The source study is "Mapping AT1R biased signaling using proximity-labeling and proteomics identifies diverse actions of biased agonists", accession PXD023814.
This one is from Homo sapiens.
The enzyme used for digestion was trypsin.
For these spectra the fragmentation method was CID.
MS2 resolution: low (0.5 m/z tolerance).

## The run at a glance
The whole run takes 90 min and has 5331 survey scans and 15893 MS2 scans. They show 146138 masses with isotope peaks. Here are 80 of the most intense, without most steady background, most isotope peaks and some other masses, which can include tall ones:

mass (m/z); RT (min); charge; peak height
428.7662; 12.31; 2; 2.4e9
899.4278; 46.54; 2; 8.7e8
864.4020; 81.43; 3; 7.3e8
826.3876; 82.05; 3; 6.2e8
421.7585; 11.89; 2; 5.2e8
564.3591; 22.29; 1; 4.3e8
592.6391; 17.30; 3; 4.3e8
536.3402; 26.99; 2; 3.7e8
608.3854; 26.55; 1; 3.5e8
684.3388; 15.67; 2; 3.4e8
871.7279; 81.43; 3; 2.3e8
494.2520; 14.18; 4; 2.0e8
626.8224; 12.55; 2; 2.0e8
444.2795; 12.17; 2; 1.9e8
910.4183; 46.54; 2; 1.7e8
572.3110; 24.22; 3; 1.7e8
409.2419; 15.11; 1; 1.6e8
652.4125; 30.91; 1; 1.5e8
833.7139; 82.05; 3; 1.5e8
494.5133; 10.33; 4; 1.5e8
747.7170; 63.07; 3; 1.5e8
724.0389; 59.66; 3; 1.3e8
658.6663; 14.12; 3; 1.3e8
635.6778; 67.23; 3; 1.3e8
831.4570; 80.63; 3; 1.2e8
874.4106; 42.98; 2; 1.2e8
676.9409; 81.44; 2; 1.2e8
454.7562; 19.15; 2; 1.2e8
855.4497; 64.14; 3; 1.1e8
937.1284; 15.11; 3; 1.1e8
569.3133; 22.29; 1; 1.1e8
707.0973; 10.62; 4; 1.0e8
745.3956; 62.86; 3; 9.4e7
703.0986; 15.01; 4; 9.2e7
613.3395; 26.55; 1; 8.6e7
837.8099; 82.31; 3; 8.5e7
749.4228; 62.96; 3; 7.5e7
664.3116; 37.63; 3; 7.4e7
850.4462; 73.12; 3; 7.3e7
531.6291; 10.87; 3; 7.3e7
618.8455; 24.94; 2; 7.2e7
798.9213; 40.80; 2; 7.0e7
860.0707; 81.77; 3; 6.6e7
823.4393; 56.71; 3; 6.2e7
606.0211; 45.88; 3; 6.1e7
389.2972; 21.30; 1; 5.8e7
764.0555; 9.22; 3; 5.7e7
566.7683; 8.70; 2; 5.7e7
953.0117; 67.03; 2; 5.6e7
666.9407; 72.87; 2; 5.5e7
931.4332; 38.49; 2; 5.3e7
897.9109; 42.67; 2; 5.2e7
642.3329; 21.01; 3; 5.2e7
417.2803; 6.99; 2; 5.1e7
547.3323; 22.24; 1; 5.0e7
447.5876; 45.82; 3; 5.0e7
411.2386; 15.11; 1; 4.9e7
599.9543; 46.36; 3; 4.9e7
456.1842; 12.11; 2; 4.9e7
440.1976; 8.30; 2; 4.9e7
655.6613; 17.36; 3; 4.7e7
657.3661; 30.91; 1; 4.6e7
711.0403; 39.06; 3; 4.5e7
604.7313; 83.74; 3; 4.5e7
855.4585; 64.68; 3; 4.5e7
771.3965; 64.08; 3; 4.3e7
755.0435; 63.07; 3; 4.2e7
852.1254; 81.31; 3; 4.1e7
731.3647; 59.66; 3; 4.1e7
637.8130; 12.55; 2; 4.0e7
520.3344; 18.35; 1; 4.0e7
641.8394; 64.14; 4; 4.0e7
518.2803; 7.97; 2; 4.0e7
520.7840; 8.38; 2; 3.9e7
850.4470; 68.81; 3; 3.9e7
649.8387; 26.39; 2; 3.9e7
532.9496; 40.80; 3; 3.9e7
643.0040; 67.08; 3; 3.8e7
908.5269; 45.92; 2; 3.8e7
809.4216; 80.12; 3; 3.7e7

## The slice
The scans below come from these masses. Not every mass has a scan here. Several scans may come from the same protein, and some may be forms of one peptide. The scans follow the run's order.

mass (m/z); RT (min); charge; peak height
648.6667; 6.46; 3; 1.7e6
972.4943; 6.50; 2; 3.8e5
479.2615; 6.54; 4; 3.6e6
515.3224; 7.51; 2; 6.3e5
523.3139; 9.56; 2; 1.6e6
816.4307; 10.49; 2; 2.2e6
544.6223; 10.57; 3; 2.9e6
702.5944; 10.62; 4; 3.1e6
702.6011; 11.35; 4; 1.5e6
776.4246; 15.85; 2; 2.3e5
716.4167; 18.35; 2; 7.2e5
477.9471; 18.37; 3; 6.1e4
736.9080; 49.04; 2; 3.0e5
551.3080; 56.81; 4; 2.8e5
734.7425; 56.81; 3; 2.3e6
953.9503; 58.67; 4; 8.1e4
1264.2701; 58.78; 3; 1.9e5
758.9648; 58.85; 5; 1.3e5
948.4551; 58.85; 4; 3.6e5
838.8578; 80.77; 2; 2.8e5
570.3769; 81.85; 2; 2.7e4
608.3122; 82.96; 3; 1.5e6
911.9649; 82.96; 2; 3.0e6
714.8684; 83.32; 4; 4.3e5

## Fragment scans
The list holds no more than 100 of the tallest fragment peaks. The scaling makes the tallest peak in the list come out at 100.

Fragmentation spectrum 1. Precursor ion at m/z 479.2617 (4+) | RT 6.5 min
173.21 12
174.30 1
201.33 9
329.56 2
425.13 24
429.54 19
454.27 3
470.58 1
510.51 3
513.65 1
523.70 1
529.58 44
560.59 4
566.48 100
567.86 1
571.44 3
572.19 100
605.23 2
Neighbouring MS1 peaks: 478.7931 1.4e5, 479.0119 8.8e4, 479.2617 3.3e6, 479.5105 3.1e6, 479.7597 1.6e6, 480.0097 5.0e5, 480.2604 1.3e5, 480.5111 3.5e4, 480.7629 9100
Candidate: TVQGSGHQEHINIHK(+229.16) [0.65]
Source protein: Src substrate cortactin (CTTN, Q14247), if the peptide is right
Labelled peaks:
560.59	y7 2+
510.51	y11 3+
529.58	y12 3+
572.19	y13 3+
605.23	y14 3+
201.33	b2
329.56	b3
173.21	a2

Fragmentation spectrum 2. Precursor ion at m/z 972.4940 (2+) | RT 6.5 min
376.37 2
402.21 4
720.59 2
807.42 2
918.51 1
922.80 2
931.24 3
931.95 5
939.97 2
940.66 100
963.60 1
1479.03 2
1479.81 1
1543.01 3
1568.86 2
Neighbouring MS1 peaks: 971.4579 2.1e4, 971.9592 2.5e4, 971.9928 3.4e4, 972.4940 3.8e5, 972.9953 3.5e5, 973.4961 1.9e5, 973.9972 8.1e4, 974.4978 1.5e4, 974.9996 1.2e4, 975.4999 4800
Candidate: (+229.16)-GDGSM(+15.99)SQTQSGSTVK(+229.16) [0.90]
Source protein: Protease 1 (P15636, Achromobacter lyticus), a common contaminant
Labelled peaks:
376.37	y1
720.59	y5
807.42	y6
1543.01	y13
402.21	b2
1568.86	b14

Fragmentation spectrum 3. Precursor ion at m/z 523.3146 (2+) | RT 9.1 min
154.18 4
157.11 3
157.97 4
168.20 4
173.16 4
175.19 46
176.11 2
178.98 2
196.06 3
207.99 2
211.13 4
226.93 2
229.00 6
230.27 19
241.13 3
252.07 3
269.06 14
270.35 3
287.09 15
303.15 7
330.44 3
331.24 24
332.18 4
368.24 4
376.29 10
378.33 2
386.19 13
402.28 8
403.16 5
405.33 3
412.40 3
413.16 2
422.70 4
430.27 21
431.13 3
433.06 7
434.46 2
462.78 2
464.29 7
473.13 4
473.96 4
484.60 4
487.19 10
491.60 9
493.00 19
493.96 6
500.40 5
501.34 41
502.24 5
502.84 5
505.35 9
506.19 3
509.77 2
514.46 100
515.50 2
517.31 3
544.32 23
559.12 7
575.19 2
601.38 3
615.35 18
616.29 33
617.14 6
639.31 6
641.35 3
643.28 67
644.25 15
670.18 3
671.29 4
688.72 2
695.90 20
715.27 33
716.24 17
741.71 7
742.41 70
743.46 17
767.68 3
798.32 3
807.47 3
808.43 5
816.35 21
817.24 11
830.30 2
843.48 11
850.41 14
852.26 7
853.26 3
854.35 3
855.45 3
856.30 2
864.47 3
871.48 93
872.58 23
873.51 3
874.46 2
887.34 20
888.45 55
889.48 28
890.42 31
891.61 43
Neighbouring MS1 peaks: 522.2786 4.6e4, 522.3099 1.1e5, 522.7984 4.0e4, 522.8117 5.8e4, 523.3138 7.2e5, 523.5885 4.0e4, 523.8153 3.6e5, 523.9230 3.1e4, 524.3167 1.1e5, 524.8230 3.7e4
Candidate: (+229.16)-TVGGVVER [0.99]
Source protein: RELT-like protein 1 (RELL1, Q8IUW5)
Labelled peaks:
175.19	y1
403.16	y3
616.29	y6
715.27	y7
331.24	b1
430.27	b2
487.19	b3
544.32	b4
643.28	b5
742.41	b6
871.48	b7
157.11	y1-H2O
287.09	y2-NH3
386.19	y3-NH3
303.15	a1
402.28	a2
615.35	a5
843.48	a7
514.46	prec-H2O 2+
431.13	b2 isotope
617.14	y6 isotope
644.25	b5 isotope
716.24	y7 isotope
743.46	b6 isotope
872.58	b7 isotope

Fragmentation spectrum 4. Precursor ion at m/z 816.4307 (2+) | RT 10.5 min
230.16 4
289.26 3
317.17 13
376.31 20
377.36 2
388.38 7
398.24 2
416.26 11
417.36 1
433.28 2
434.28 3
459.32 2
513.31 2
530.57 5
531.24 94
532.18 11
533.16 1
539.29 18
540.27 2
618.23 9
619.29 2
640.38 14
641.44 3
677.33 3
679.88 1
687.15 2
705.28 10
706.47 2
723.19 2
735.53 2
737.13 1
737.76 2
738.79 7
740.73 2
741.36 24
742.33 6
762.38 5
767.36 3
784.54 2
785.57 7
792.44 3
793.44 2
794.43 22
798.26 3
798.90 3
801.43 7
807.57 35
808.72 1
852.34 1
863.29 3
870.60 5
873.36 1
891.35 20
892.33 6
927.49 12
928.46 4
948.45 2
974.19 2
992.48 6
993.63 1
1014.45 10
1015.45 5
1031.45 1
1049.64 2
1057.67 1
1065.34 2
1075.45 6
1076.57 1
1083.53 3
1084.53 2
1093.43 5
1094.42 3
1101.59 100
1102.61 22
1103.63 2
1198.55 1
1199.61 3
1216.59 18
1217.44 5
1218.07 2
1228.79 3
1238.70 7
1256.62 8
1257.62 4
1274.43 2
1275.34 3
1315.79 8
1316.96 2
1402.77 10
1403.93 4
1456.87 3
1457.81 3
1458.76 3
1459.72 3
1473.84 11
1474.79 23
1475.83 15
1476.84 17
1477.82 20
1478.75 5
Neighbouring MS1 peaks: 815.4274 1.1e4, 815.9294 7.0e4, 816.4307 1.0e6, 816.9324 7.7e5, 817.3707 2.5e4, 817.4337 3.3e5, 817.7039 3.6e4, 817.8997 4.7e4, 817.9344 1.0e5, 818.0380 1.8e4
Candidate: (+229.16)-SVDSSGETTYK(+229.16) [0.99]
Source protein: Phosphatidylinositol 4-phosphate 5-kinase type-1 alpha (PIP5K1A, Q99755)
Labelled peaks:
376.31	y1
539.29	y2
640.38	y3
741.36	y4
927.49	y6
1014.45	y7
1101.59	y8
1216.59	y9
317.17	b1
416.26	b2
531.24	b3
618.23	b4
705.28	b5
762.38	b6
891.35	b7
992.48	b8
1093.43	b9
1256.62	b10
1083.53	y8-H2O
1199.61	y9-NH3
398.24	b2-H2O
513.31	b3-H2O
1075.45	b9-H2O
289.26	a1
388.38	a2
677.33	a5
807.57	prec-H2O 2+
377.36	y1 isotope
417.36	b2 isotope
532.18	b3 isotope
540.27	y2 isotope
619.29	b4 isotope
641.44	y3 isotope
706.47	b5 isotope
742.33	y4 isotope
892.33	b7 isotope
928.46	y6 isotope
993.63	b8 isotope
1015.45	y7 isotope
1076.57	b9-H2O isotope
1094.42	b9 isotope
1102.61	y8 isotope
1217.44	y9 isotope
1257.62	b10 isotope

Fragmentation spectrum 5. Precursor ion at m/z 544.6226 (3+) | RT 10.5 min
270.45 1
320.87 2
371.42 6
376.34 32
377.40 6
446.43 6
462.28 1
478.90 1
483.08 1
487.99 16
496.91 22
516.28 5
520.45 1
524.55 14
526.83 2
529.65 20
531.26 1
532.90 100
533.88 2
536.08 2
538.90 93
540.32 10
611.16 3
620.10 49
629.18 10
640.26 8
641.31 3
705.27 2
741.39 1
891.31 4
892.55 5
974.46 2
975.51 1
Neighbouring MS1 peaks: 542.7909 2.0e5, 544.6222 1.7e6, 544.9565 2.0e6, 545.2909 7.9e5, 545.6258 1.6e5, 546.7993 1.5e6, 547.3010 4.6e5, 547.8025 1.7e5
The same neutral mass as scan 4, at another charge and at about the same time. Shared peaks include scan 4's b5, b7, y1 and y3.
Candidate: (+229.16)-SVDSSGETTYK(+229.16) [0.99]
Source protein: Phosphatidylinositol 4-phosphate 5-kinase type-1 alpha (PIP5K1A, Q99755)
Labelled peaks:
376.34	y1
640.26	y3
320.87	y3 2+
371.42	y4 2+
705.27	b5
891.31	b7
496.91	b8 2+
629.18	b10 2+
538.90	prec-H2O 3+
377.40	y1 isotope
641.31	y3 isotope

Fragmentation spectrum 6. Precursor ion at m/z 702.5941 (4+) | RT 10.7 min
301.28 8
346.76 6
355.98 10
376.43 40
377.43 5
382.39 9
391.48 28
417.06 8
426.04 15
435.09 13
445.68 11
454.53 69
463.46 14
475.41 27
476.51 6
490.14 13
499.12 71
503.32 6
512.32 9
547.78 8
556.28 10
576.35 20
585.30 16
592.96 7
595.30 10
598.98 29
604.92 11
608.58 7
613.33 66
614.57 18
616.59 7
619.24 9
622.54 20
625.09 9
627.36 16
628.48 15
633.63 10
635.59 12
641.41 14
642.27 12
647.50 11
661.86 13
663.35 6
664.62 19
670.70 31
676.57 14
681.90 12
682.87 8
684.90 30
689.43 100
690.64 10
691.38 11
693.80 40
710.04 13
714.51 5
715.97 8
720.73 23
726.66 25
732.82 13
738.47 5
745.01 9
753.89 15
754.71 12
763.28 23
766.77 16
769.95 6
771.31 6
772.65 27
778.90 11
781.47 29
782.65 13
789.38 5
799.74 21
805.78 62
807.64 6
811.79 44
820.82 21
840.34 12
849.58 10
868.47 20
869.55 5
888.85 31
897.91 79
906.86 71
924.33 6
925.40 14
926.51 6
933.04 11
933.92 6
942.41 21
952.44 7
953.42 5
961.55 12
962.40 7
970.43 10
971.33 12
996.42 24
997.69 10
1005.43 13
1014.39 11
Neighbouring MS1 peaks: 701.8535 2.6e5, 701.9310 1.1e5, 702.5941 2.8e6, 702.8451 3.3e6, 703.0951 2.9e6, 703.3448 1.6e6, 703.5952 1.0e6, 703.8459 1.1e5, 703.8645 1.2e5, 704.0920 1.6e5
Candidate: (+229.16)-APNTPASGANGDGSM(+15.99)SQ(-17.03)TQSGSTVK(+229.16) [0.30]; alternatively (+229.16)-APNTPASGANGDGSM(+15.99)SQTQ(-17.03)SGSTVK(+229.16) [0.25]; alternatively (+229.16)-APNTPASGAN(-17.03)GDGSM(+15.99)SQTQSGSTVK(+229.16) [0.15]
Too few site-determining ions to place the modification firmly.
Source protein: Protease 1 (P15636, Achromobacter lyticus), a common contaminant, if the peptide is right
Labelled peaks (best match):
376.43	y1
475.41	y2
576.35	y3
663.35	y4
807.64	y6
849.58	y15 2+
906.86	y16 2+
970.43	y18 2+
301.28	b1
512.32	b3
613.33	b4
781.47	b6
868.47	b7
925.40	b8
670.70	b13 2+
377.43	y1 isotope
476.51	y2 isotope
782.65	b6 isotope
869.55	b7 isotope
926.51	b8 isotope

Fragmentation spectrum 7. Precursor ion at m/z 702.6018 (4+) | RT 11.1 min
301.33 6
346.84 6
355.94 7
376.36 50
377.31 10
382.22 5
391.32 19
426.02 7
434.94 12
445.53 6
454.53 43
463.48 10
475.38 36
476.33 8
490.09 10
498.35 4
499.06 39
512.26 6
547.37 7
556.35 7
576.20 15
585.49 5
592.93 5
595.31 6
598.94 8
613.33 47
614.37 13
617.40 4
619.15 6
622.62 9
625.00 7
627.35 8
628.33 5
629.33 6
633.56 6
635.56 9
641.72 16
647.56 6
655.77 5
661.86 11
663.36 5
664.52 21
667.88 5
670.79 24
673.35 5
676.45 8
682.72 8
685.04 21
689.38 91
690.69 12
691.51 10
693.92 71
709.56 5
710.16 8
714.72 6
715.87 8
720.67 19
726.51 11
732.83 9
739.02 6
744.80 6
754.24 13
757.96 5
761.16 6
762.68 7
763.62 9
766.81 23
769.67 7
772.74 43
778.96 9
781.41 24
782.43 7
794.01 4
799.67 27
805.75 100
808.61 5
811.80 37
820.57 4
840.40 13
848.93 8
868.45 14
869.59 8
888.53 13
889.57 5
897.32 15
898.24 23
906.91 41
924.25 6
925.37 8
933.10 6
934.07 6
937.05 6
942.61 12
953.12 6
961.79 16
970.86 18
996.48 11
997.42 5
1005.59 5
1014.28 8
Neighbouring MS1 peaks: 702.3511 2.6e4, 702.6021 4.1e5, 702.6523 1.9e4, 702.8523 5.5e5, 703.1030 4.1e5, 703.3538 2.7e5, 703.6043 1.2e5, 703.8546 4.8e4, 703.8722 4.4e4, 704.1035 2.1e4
Candidate: (+229.16)-APNTPASGANGDGSM(+15.99)SQ(-17.03)TQSGSTVK(+229.16) [0.30]; alternatively (+229.16)-APNTPASGAN(-17.03)GDGSM(+15.99)SQTQSGSTVK(+229.16) [0.25]; alternatively (+229.16)-APNTPASGANGDGSM(+15.99)SQTQ(-17.03)SGSTVK(+229.16) [0.10]
Too few site-determining ions to place the modification firmly.
Source protein: Protease 1 (P15636, Achromobacter lyticus), a common contaminant, if the peptide is right
Labelled peaks (best match):
376.36	y1
475.38	y2
576.20	y3
663.36	y4
763.62	y13 2+
906.91	y16 2+
970.86	y18 2+
301.33	b1
512.26	b3
613.33	b4
781.41	b6
868.45	b7
925.37	b8
996.48	b9
641.72	b12 2+
377.31	y1 isotope
476.33	y2 isotope
614.37	b4 isotope
782.43	b6 isotope
869.59	b7 isotope
997.42	b9 isotope

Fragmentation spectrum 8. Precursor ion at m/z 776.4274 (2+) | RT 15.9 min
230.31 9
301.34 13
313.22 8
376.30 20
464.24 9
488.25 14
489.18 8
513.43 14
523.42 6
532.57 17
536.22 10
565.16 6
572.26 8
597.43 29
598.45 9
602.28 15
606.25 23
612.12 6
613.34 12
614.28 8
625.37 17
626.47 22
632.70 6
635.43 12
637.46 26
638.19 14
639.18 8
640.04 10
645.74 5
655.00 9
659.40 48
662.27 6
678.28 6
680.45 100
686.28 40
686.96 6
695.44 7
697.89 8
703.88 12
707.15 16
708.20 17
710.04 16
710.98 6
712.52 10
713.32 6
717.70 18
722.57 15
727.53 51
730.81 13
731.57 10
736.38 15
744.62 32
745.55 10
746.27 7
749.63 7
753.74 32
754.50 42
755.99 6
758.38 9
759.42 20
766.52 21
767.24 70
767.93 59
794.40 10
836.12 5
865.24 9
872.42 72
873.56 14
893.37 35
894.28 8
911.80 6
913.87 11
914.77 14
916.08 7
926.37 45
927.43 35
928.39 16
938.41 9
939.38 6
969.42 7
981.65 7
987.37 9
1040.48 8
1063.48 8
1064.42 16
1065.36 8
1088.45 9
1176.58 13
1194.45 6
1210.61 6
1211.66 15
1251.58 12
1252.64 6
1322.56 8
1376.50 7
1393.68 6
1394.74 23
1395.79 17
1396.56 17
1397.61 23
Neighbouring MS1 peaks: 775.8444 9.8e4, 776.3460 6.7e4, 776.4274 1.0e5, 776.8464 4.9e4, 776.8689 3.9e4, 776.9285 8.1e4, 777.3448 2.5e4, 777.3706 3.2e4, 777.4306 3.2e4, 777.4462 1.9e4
Candidate: (+229.16)-AYTDGGVGPEK(+229.16) [0.99]
Source protein: Leukemia inhibitory factor receptor (LIFR, P42702)
Labelled peaks:
376.30	y1
602.28	y3
659.40	y4
758.38	y5
872.42	y7
987.37	y8
1088.45	y9
1251.58	y10
626.47	y10 2+
301.34	b1
464.24	b2
565.16	b3
680.45	b4
794.40	b6
893.37	b7
1176.58	b10
488.25	y2-NH3
969.42	y8-H2O
662.27	b4-H2O
767.24	prec-H2O 2+
873.56	y7 isotope
894.28	b7 isotope
1252.64	y10 isotope

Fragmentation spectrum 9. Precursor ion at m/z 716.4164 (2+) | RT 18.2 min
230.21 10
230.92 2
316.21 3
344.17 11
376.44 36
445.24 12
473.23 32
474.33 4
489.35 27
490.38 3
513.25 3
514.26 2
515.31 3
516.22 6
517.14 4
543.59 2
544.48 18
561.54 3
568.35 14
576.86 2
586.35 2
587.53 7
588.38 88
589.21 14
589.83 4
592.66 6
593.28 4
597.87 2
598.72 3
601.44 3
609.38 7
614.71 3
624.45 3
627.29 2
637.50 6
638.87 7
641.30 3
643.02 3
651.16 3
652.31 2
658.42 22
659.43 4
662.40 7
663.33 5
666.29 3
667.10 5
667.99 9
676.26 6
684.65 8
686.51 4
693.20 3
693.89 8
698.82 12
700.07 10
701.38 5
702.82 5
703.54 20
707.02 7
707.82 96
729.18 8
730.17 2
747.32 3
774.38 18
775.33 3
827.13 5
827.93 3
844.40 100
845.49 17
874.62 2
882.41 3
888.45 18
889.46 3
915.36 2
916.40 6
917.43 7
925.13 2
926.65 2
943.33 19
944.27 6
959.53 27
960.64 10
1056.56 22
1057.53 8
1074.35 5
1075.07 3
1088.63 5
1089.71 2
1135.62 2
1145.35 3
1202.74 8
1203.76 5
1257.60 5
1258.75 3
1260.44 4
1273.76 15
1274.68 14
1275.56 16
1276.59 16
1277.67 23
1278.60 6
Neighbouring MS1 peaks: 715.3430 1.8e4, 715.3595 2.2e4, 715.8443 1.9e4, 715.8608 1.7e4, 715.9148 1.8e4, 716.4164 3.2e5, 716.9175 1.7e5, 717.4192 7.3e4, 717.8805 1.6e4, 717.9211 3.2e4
Candidate: (+229.16)-NEANADVLK(+229.16) [0.99]
Source protein: RELT-like protein 1 (RELL1, Q8IUW5)
Labelled peaks:
376.44	y1
489.35	y2
588.38	y3
703.54	y4
774.38	y5
888.45	y6
959.53	y7
1088.63	y8
344.17	b1
473.23	b2
544.48	b3
658.42	b4
844.40	b6
943.33	b7
1056.56	b8
641.30	b4-NH3
316.21	a1
445.24	a2
516.22	a3
707.82	prec-H2O 2+
474.33	b2 isotope
490.38	y2 isotope
589.21	y3 isotope
659.43	b4 isotope
775.33	y5 isotope
845.49	b6 isotope
889.46	y6 isotope
944.27	b7 isotope
960.64	y7 isotope
1057.53	b8 isotope
1089.71	y8 isotope

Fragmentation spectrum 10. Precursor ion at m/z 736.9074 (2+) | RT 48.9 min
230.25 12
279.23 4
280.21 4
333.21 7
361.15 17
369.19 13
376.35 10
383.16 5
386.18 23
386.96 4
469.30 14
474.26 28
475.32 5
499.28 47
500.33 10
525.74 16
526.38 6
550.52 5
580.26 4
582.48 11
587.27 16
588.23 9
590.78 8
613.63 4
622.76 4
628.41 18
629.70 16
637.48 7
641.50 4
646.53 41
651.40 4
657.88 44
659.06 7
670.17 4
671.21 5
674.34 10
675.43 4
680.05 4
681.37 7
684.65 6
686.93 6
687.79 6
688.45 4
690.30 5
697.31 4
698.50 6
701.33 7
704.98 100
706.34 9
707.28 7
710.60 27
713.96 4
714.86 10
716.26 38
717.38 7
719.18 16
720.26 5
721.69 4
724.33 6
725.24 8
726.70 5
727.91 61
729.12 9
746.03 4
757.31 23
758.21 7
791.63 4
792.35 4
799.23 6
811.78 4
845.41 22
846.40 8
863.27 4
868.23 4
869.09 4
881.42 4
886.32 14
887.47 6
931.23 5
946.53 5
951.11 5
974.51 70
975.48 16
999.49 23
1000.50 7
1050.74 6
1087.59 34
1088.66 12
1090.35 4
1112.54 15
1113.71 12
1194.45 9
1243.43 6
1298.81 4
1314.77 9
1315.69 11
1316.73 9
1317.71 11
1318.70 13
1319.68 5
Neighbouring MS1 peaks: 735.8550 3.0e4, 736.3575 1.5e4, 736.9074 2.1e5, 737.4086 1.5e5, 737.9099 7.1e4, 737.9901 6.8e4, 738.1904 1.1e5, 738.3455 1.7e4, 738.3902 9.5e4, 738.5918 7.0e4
Candidate: (+229.16)-MLLEEEIPGGR [0.99]
Source protein: Abl interactor 2 (ABI2, Q9NYB9)
Labelled peaks:
386.18	y4
499.28	y5
628.41	y6
757.31	y7
886.32	y8
999.49	y9
1112.54	y10
361.15	b1
474.26	b2
587.27	b3
716.26	b4
845.41	b5
974.51	b6
1087.59	b7
369.19	y4-NH3
698.50	b4-H2O
333.21	a1
688.45	a4
727.91	prec-H2O 2+
475.32	b2 isotope
717.38	b4 isotope
758.21	y7 isotope
846.40	b5 isotope
887.47	y8 isotope
975.48	b6 isotope
1000.50	y9 isotope
1088.66	b7 isotope
1113.71	y10 isotope

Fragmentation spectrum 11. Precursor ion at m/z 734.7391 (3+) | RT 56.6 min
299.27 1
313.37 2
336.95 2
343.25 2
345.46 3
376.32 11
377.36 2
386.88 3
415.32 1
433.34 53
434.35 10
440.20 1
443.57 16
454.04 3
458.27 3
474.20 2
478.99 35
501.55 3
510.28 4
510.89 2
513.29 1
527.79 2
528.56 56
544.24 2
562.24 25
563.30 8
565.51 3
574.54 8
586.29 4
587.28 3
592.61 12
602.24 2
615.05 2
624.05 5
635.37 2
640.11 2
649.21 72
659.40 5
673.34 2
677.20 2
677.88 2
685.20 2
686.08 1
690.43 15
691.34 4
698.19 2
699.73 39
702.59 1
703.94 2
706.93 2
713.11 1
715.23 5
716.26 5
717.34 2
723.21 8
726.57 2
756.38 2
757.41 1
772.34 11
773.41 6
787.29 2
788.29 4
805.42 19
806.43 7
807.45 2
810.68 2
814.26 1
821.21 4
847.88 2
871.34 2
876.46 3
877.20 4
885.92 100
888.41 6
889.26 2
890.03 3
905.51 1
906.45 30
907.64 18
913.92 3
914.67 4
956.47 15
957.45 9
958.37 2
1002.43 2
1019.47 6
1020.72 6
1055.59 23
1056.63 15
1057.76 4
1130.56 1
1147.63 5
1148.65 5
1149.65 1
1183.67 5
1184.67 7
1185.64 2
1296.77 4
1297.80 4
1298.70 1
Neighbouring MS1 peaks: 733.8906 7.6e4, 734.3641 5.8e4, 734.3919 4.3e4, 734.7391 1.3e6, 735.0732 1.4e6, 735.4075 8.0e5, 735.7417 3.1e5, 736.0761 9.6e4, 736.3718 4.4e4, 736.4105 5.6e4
Candidate: (+229.16)-DAGEGLLAVQITDQEGK(+229.16) [0.99]
Source protein: Filamin-B (FLNB, O75369)
Labelled peaks:
376.32	y1
433.34	y2
562.24	y3
690.43	y4
805.42	y5
906.45	y6
1019.47	y7
510.28	y7 2+
1147.63	y8
624.05	y9 2+
602.24	b4
956.47	b8
478.99	b8 2+
1055.59	b9
528.56	b9 2+
1183.67	b10
592.61	b10 2+
1296.77	b11
649.21	b11 2+
699.73	b12 2+
885.92	b15 2+
913.92	b16 2+
673.34	y4-NH3
888.41	y6-H2O
876.46	b15-H2O 2+
772.34	b6 or y12 2+
377.36	y1 isotope
434.35	y2 isotope
563.30	y3 isotope
691.34	y4 isotope
806.43	y5 isotope
889.26	y6-H2O isotope
907.64	y6 isotope
957.45	b8 isotope
1056.63	b9 isotope

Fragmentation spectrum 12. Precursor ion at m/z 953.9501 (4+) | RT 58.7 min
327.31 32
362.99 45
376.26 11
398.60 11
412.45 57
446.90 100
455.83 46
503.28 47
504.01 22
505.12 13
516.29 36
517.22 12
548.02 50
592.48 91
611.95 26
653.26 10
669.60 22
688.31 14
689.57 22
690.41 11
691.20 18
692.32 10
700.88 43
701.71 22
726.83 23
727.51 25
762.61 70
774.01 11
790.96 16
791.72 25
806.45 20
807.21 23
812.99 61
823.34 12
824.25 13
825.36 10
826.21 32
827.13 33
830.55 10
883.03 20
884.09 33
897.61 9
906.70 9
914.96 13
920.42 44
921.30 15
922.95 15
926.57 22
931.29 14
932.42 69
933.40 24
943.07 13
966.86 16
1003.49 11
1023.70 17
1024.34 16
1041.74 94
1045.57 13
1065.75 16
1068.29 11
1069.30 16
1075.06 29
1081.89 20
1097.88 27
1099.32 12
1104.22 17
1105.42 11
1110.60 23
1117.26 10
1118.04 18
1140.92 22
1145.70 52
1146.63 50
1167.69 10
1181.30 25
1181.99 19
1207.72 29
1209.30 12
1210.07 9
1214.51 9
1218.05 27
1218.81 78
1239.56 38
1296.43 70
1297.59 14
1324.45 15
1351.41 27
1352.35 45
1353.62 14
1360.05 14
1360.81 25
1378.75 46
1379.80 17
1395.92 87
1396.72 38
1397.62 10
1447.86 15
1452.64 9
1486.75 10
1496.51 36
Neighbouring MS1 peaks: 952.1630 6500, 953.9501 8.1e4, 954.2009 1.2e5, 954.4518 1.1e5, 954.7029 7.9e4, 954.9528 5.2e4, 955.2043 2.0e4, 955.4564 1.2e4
Candidate: (+229.16)-ASAGHAVSIAQDDAGADDWETDPDFVNDVSEK(+229.16) with a sodium ion in place of a proton (+21.982 Da); the site is not settled [0.90]
Source protein: Src substrate cortactin (CTTN, Q14247)
Labelled peaks:
376.26	y1
592.48	y3
806.45	y5
920.42	y6
1378.75	y10
1117.26	y17 2+
1145.70	y18 2+
1181.30	y19 2+
1296.43	y21 2+
1360.05	y22 2+
1395.92	y23 2+
516.29	b4
653.26	b5
327.31	b5 2+
362.99	b6 2+
823.34	b7
412.45	b7 2+
455.83	b8 2+
1023.70	b9
548.02	b10 2+
611.95	b11 2+
669.60	b12 2+
726.83	b13 2+
762.61	b14 2+
790.96	b15 2+
826.21	b16 2+
884.09	b17 2+
1099.32	b20 2+
1218.05	b22 2+
1324.45	b24 2+
1452.64	b13 or y24 2+
517.22	b4 isotope
921.30	y6 isotope
1379.80	y10 isotope

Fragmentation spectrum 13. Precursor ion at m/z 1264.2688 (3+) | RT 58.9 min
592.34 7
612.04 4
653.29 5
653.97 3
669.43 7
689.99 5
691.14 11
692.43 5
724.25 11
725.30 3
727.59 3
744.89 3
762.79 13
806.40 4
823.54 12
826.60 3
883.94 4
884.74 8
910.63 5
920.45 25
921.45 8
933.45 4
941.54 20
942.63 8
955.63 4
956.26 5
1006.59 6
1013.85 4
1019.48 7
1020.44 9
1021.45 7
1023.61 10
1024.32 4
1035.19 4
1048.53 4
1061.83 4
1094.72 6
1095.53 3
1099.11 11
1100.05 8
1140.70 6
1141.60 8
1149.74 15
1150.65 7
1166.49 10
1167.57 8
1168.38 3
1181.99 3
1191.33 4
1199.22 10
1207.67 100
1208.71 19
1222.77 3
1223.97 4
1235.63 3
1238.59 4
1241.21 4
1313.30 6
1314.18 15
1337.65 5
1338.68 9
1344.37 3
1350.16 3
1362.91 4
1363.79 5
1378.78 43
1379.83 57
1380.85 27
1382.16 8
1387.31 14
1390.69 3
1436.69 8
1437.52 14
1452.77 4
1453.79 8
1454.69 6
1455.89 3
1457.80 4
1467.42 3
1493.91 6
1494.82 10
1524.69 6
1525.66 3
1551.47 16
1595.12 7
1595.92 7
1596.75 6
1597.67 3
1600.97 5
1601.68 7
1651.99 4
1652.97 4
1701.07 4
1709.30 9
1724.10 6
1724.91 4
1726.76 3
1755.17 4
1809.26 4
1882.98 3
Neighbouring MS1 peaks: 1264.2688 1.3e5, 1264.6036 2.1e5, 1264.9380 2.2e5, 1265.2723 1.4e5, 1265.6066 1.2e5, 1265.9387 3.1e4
Compared with scan 12, the neutral mass is about 21.99 Da lighter. Shared peaks include scan 12's b14 2+, b16 2+, b17 2+, b20 2+, y3, y5, y6 and y10.
Candidate: (+229.16)-ASAGHAVSIAQDDAGADDWETDPDFVNDVSEK(+229.16) [0.99]
Source protein: Src substrate cortactin (CTTN, Q14247)
Labelled peaks:
592.34	y3
691.14	y4
806.40	y5
920.45	y6
1019.48	y7
1166.49	y8
1378.78	y10
653.29	b5
724.25	b6
823.54	b7
910.63	b8
1023.61	b9
1094.72	b10
1222.77	b11
1337.65	b12
1452.77	b13
762.79	b14 2+
1651.99	b16
826.60	b16 2+
883.94	b17 2+
941.54	b18 2+
1099.11	b20 2+
1149.74	b21 2+
725.30	b6 isotope
921.45	y6 isotope
1095.53	b10 isotope
1167.57	y8 isotope
1652.97	b16 isotope

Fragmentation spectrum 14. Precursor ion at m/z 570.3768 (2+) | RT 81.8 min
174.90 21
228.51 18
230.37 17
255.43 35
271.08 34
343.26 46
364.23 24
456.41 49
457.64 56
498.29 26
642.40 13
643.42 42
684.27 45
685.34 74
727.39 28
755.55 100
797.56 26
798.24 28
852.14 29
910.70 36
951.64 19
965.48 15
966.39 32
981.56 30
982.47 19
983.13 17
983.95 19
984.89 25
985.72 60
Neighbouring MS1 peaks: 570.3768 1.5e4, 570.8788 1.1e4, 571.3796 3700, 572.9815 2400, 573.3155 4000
Candidate: (+229.16)-LIWLPLR [0.99]
Source protein: Midasin (MDN1, Q9NU22)
Labelled peaks:
174.90	y1
498.29	y4
684.27	y5
797.56	y6
343.26	b1
456.41	b2
642.40	b3
755.55	b4
965.48	b6
727.39	a4

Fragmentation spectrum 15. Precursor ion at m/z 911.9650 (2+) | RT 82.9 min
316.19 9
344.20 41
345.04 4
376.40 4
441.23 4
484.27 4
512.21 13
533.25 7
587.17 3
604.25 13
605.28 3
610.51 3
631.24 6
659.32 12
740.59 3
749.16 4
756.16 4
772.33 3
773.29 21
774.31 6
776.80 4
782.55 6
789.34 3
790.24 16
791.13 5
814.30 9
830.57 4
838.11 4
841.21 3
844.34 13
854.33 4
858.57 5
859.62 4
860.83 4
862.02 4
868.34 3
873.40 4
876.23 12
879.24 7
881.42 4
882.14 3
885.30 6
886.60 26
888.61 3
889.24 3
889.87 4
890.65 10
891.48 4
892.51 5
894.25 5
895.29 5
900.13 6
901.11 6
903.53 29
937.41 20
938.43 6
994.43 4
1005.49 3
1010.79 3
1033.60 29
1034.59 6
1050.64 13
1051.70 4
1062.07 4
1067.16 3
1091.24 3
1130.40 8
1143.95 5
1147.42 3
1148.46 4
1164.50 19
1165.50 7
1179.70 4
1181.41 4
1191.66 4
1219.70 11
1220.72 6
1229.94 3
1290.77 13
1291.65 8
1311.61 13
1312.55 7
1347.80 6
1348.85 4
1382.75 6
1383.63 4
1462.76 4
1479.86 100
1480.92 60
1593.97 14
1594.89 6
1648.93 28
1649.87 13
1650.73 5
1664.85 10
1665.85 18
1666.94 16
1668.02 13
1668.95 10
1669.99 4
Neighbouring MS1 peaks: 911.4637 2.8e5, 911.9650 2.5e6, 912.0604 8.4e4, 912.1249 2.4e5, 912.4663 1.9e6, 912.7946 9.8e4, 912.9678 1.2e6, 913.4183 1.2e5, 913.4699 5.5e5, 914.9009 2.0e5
Candidate: (+229.16)-NPAFNLFWAGWDR [0.99]
Source protein: Protease 1 (P15636, Achromobacter lyticus), a common contaminant
Labelled peaks:
533.25	y4
604.25	y5
790.24	y6
937.41	y7
1050.64	y8
1164.50	y9
1311.61	y10
1382.75	y11
1479.86	y12
344.20	b1
441.23	b2
512.21	b3
659.32	b4
886.60	b6
1033.60	b7
1219.70	b8
1290.77	b9
1347.80	b10
1648.93	b12
587.17	y5-NH3
772.33	y6-H2O
1147.42	y9-NH3
1462.76	y12-NH3
868.34	b6-H2O
316.19	a1
484.27	a3
1191.66	a8
773.29	b5 or y6-NH3
605.28	y5 isotope
791.13	y6 isotope
938.43	y7 isotope
1034.59	b7 isotope
1051.70	y8 isotope
1165.50	y9 isotope
1220.72	b8 isotope
1291.65	b9 isotope
1312.55	y10 isotope
1348.85	b10 isotope
1383.63	y11 isotope
1480.92	y12 isotope
1649.87	b12 isotope

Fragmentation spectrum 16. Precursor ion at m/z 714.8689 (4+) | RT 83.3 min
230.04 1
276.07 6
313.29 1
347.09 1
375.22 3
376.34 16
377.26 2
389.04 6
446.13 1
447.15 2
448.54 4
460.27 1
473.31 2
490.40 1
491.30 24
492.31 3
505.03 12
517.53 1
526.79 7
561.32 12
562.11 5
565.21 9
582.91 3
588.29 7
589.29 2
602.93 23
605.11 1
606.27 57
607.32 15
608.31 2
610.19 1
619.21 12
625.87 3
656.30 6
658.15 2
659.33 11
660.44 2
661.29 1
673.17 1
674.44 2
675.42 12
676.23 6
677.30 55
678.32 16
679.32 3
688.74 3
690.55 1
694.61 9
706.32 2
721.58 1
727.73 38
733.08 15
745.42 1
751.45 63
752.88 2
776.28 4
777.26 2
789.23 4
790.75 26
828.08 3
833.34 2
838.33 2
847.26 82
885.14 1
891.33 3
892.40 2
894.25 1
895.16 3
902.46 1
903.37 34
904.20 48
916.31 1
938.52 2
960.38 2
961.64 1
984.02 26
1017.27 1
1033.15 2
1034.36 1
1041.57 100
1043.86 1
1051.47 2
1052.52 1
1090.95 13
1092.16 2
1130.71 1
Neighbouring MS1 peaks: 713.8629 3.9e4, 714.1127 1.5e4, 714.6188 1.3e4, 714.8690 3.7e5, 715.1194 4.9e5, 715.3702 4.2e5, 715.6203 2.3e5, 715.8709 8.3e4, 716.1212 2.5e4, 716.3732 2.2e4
Candidate: (+229.16)-LEHGDGGILDLDDILC(+57.02)DVADDK(+229.16) [0.99]
Source protein: Partitioning defective 3 homolog (PARD3, Q8TEW0)
Labelled peaks:
376.34	y1
491.30	y2
606.27	y3
677.30	y4
776.28	y5
891.33	y6
1051.47	y7
582.91	y8 2+
838.33	b6
505.03	b8 2+
561.32	b9 2+
619.21	b10 2+
675.42	b11 2+
733.08	b12 2+
790.75	b13 2+
847.26	b14 2+
903.37	b15 2+
1090.95	b18 2+
588.29	y3-H2O
659.33	y4-H2O
377.26	y1 isotope
492.31	y2 isotope
607.32	y3 isotope
660.44	y4-H2O isotope
678.32	y4 isotope
777.26	y5 isotope
892.40	y6 isotope
1052.52	y7 isotope

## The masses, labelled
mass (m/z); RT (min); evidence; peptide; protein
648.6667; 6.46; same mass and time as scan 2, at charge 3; (+229.16)-GDGSM(+15.99)SQTQSGSTVK(+229.16); Protease 1 (P15636) of Achromobacter lyticus, a contaminant
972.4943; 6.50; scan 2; (+229.16)-GDGSM(+15.99)SQTQSGSTVK(+229.16); Protease 1 (P15636) of Achromobacter lyticus, a contaminant
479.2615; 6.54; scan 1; TVQGSGHQEHINIHK(+229.16) (uncertain); CTTN, if the peptide is right
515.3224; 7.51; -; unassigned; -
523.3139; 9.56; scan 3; (+229.16)-TVGGVVER; RELL1
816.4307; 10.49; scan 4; (+229.16)-SVDSSGETTYK(+229.16); PIP5K1A
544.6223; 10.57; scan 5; (+229.16)-SVDSSGETTYK(+229.16); PIP5K1A
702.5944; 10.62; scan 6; (+229.16)-APNTPASGANGDGSM(+15.99)SQ(-17.03)TQSGSTVK(+229.16) (only a guess); Protease 1 (P15636) of Achromobacter lyticus, a contaminant, if the peptide is right
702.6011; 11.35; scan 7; (+229.16)-APNTPASGANGDGSM(+15.99)SQ(-17.03)TQSGSTVK(+229.16) (only a guess); Protease 1 (P15636) of Achromobacter lyticus, a contaminant, if the peptide is right
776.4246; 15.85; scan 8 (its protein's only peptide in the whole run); (+229.16)-AYTDGGVGPEK(+229.16); LIFR (rests on one peptide)
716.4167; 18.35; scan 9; (+229.16)-NEANADVLK(+229.16); RELL1
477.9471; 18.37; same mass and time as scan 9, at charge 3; (+229.16)-NEANADVLK(+229.16); RELL1
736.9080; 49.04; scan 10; (+229.16)-MLLEEEIPGGR; ABI2
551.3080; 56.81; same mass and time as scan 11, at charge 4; (+229.16)-DAGEGLLAVQITDQEGK(+229.16); FLNB
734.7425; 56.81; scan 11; (+229.16)-DAGEGLLAVQITDQEGK(+229.16); FLNB
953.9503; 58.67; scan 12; (+229.16)-ASAGHAVSIAQDDAGADDWETDPDFVNDVSEK(+229.16) with a sodium ion in place of a proton (+21.982 Da); the site is not settled; CTTN
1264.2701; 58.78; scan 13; (+229.16)-ASAGHAVSIAQDDAGADDWETDPDFVNDVSEK(+229.16); CTTN
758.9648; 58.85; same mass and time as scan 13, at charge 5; (+229.16)-ASAGHAVSIAQDDAGADDWETDPDFVNDVSEK(+229.16); CTTN
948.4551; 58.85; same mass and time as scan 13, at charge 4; (+229.16)-ASAGHAVSIAQDDAGADDWETDPDFVNDVSEK(+229.16); CTTN
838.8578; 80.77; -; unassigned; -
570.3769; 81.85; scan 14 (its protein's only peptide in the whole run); (+229.16)-LIWLPLR; MDN1 (rests on one peptide)
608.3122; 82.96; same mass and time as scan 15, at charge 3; (+229.16)-NPAFNLFWAGWDR; Protease 1 (P15636) of Achromobacter lyticus, a contaminant
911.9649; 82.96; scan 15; (+229.16)-NPAFNLFWAGWDR; Protease 1 (P15636) of Achromobacter lyticus, a contaminant
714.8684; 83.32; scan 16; (+229.16)-LEHGDGGILDLDDILC(+57.02)DVADDK(+229.16); PARD3

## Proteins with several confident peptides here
- Scans 2 and 15: 2 peptides of Protease 1 (P15636, Achromobacter lyticus), a common contaminant. These scans cover residues 297-311 and 329-341 of its 653 residues. Scans 6 and 7 may belong here too.
- Scans 3 and 9: 2 peptides of RELT-like protein 1 (RELL1, Q8IUW5). These scans cover residues 127-135 and 182-189 of its 271 residues.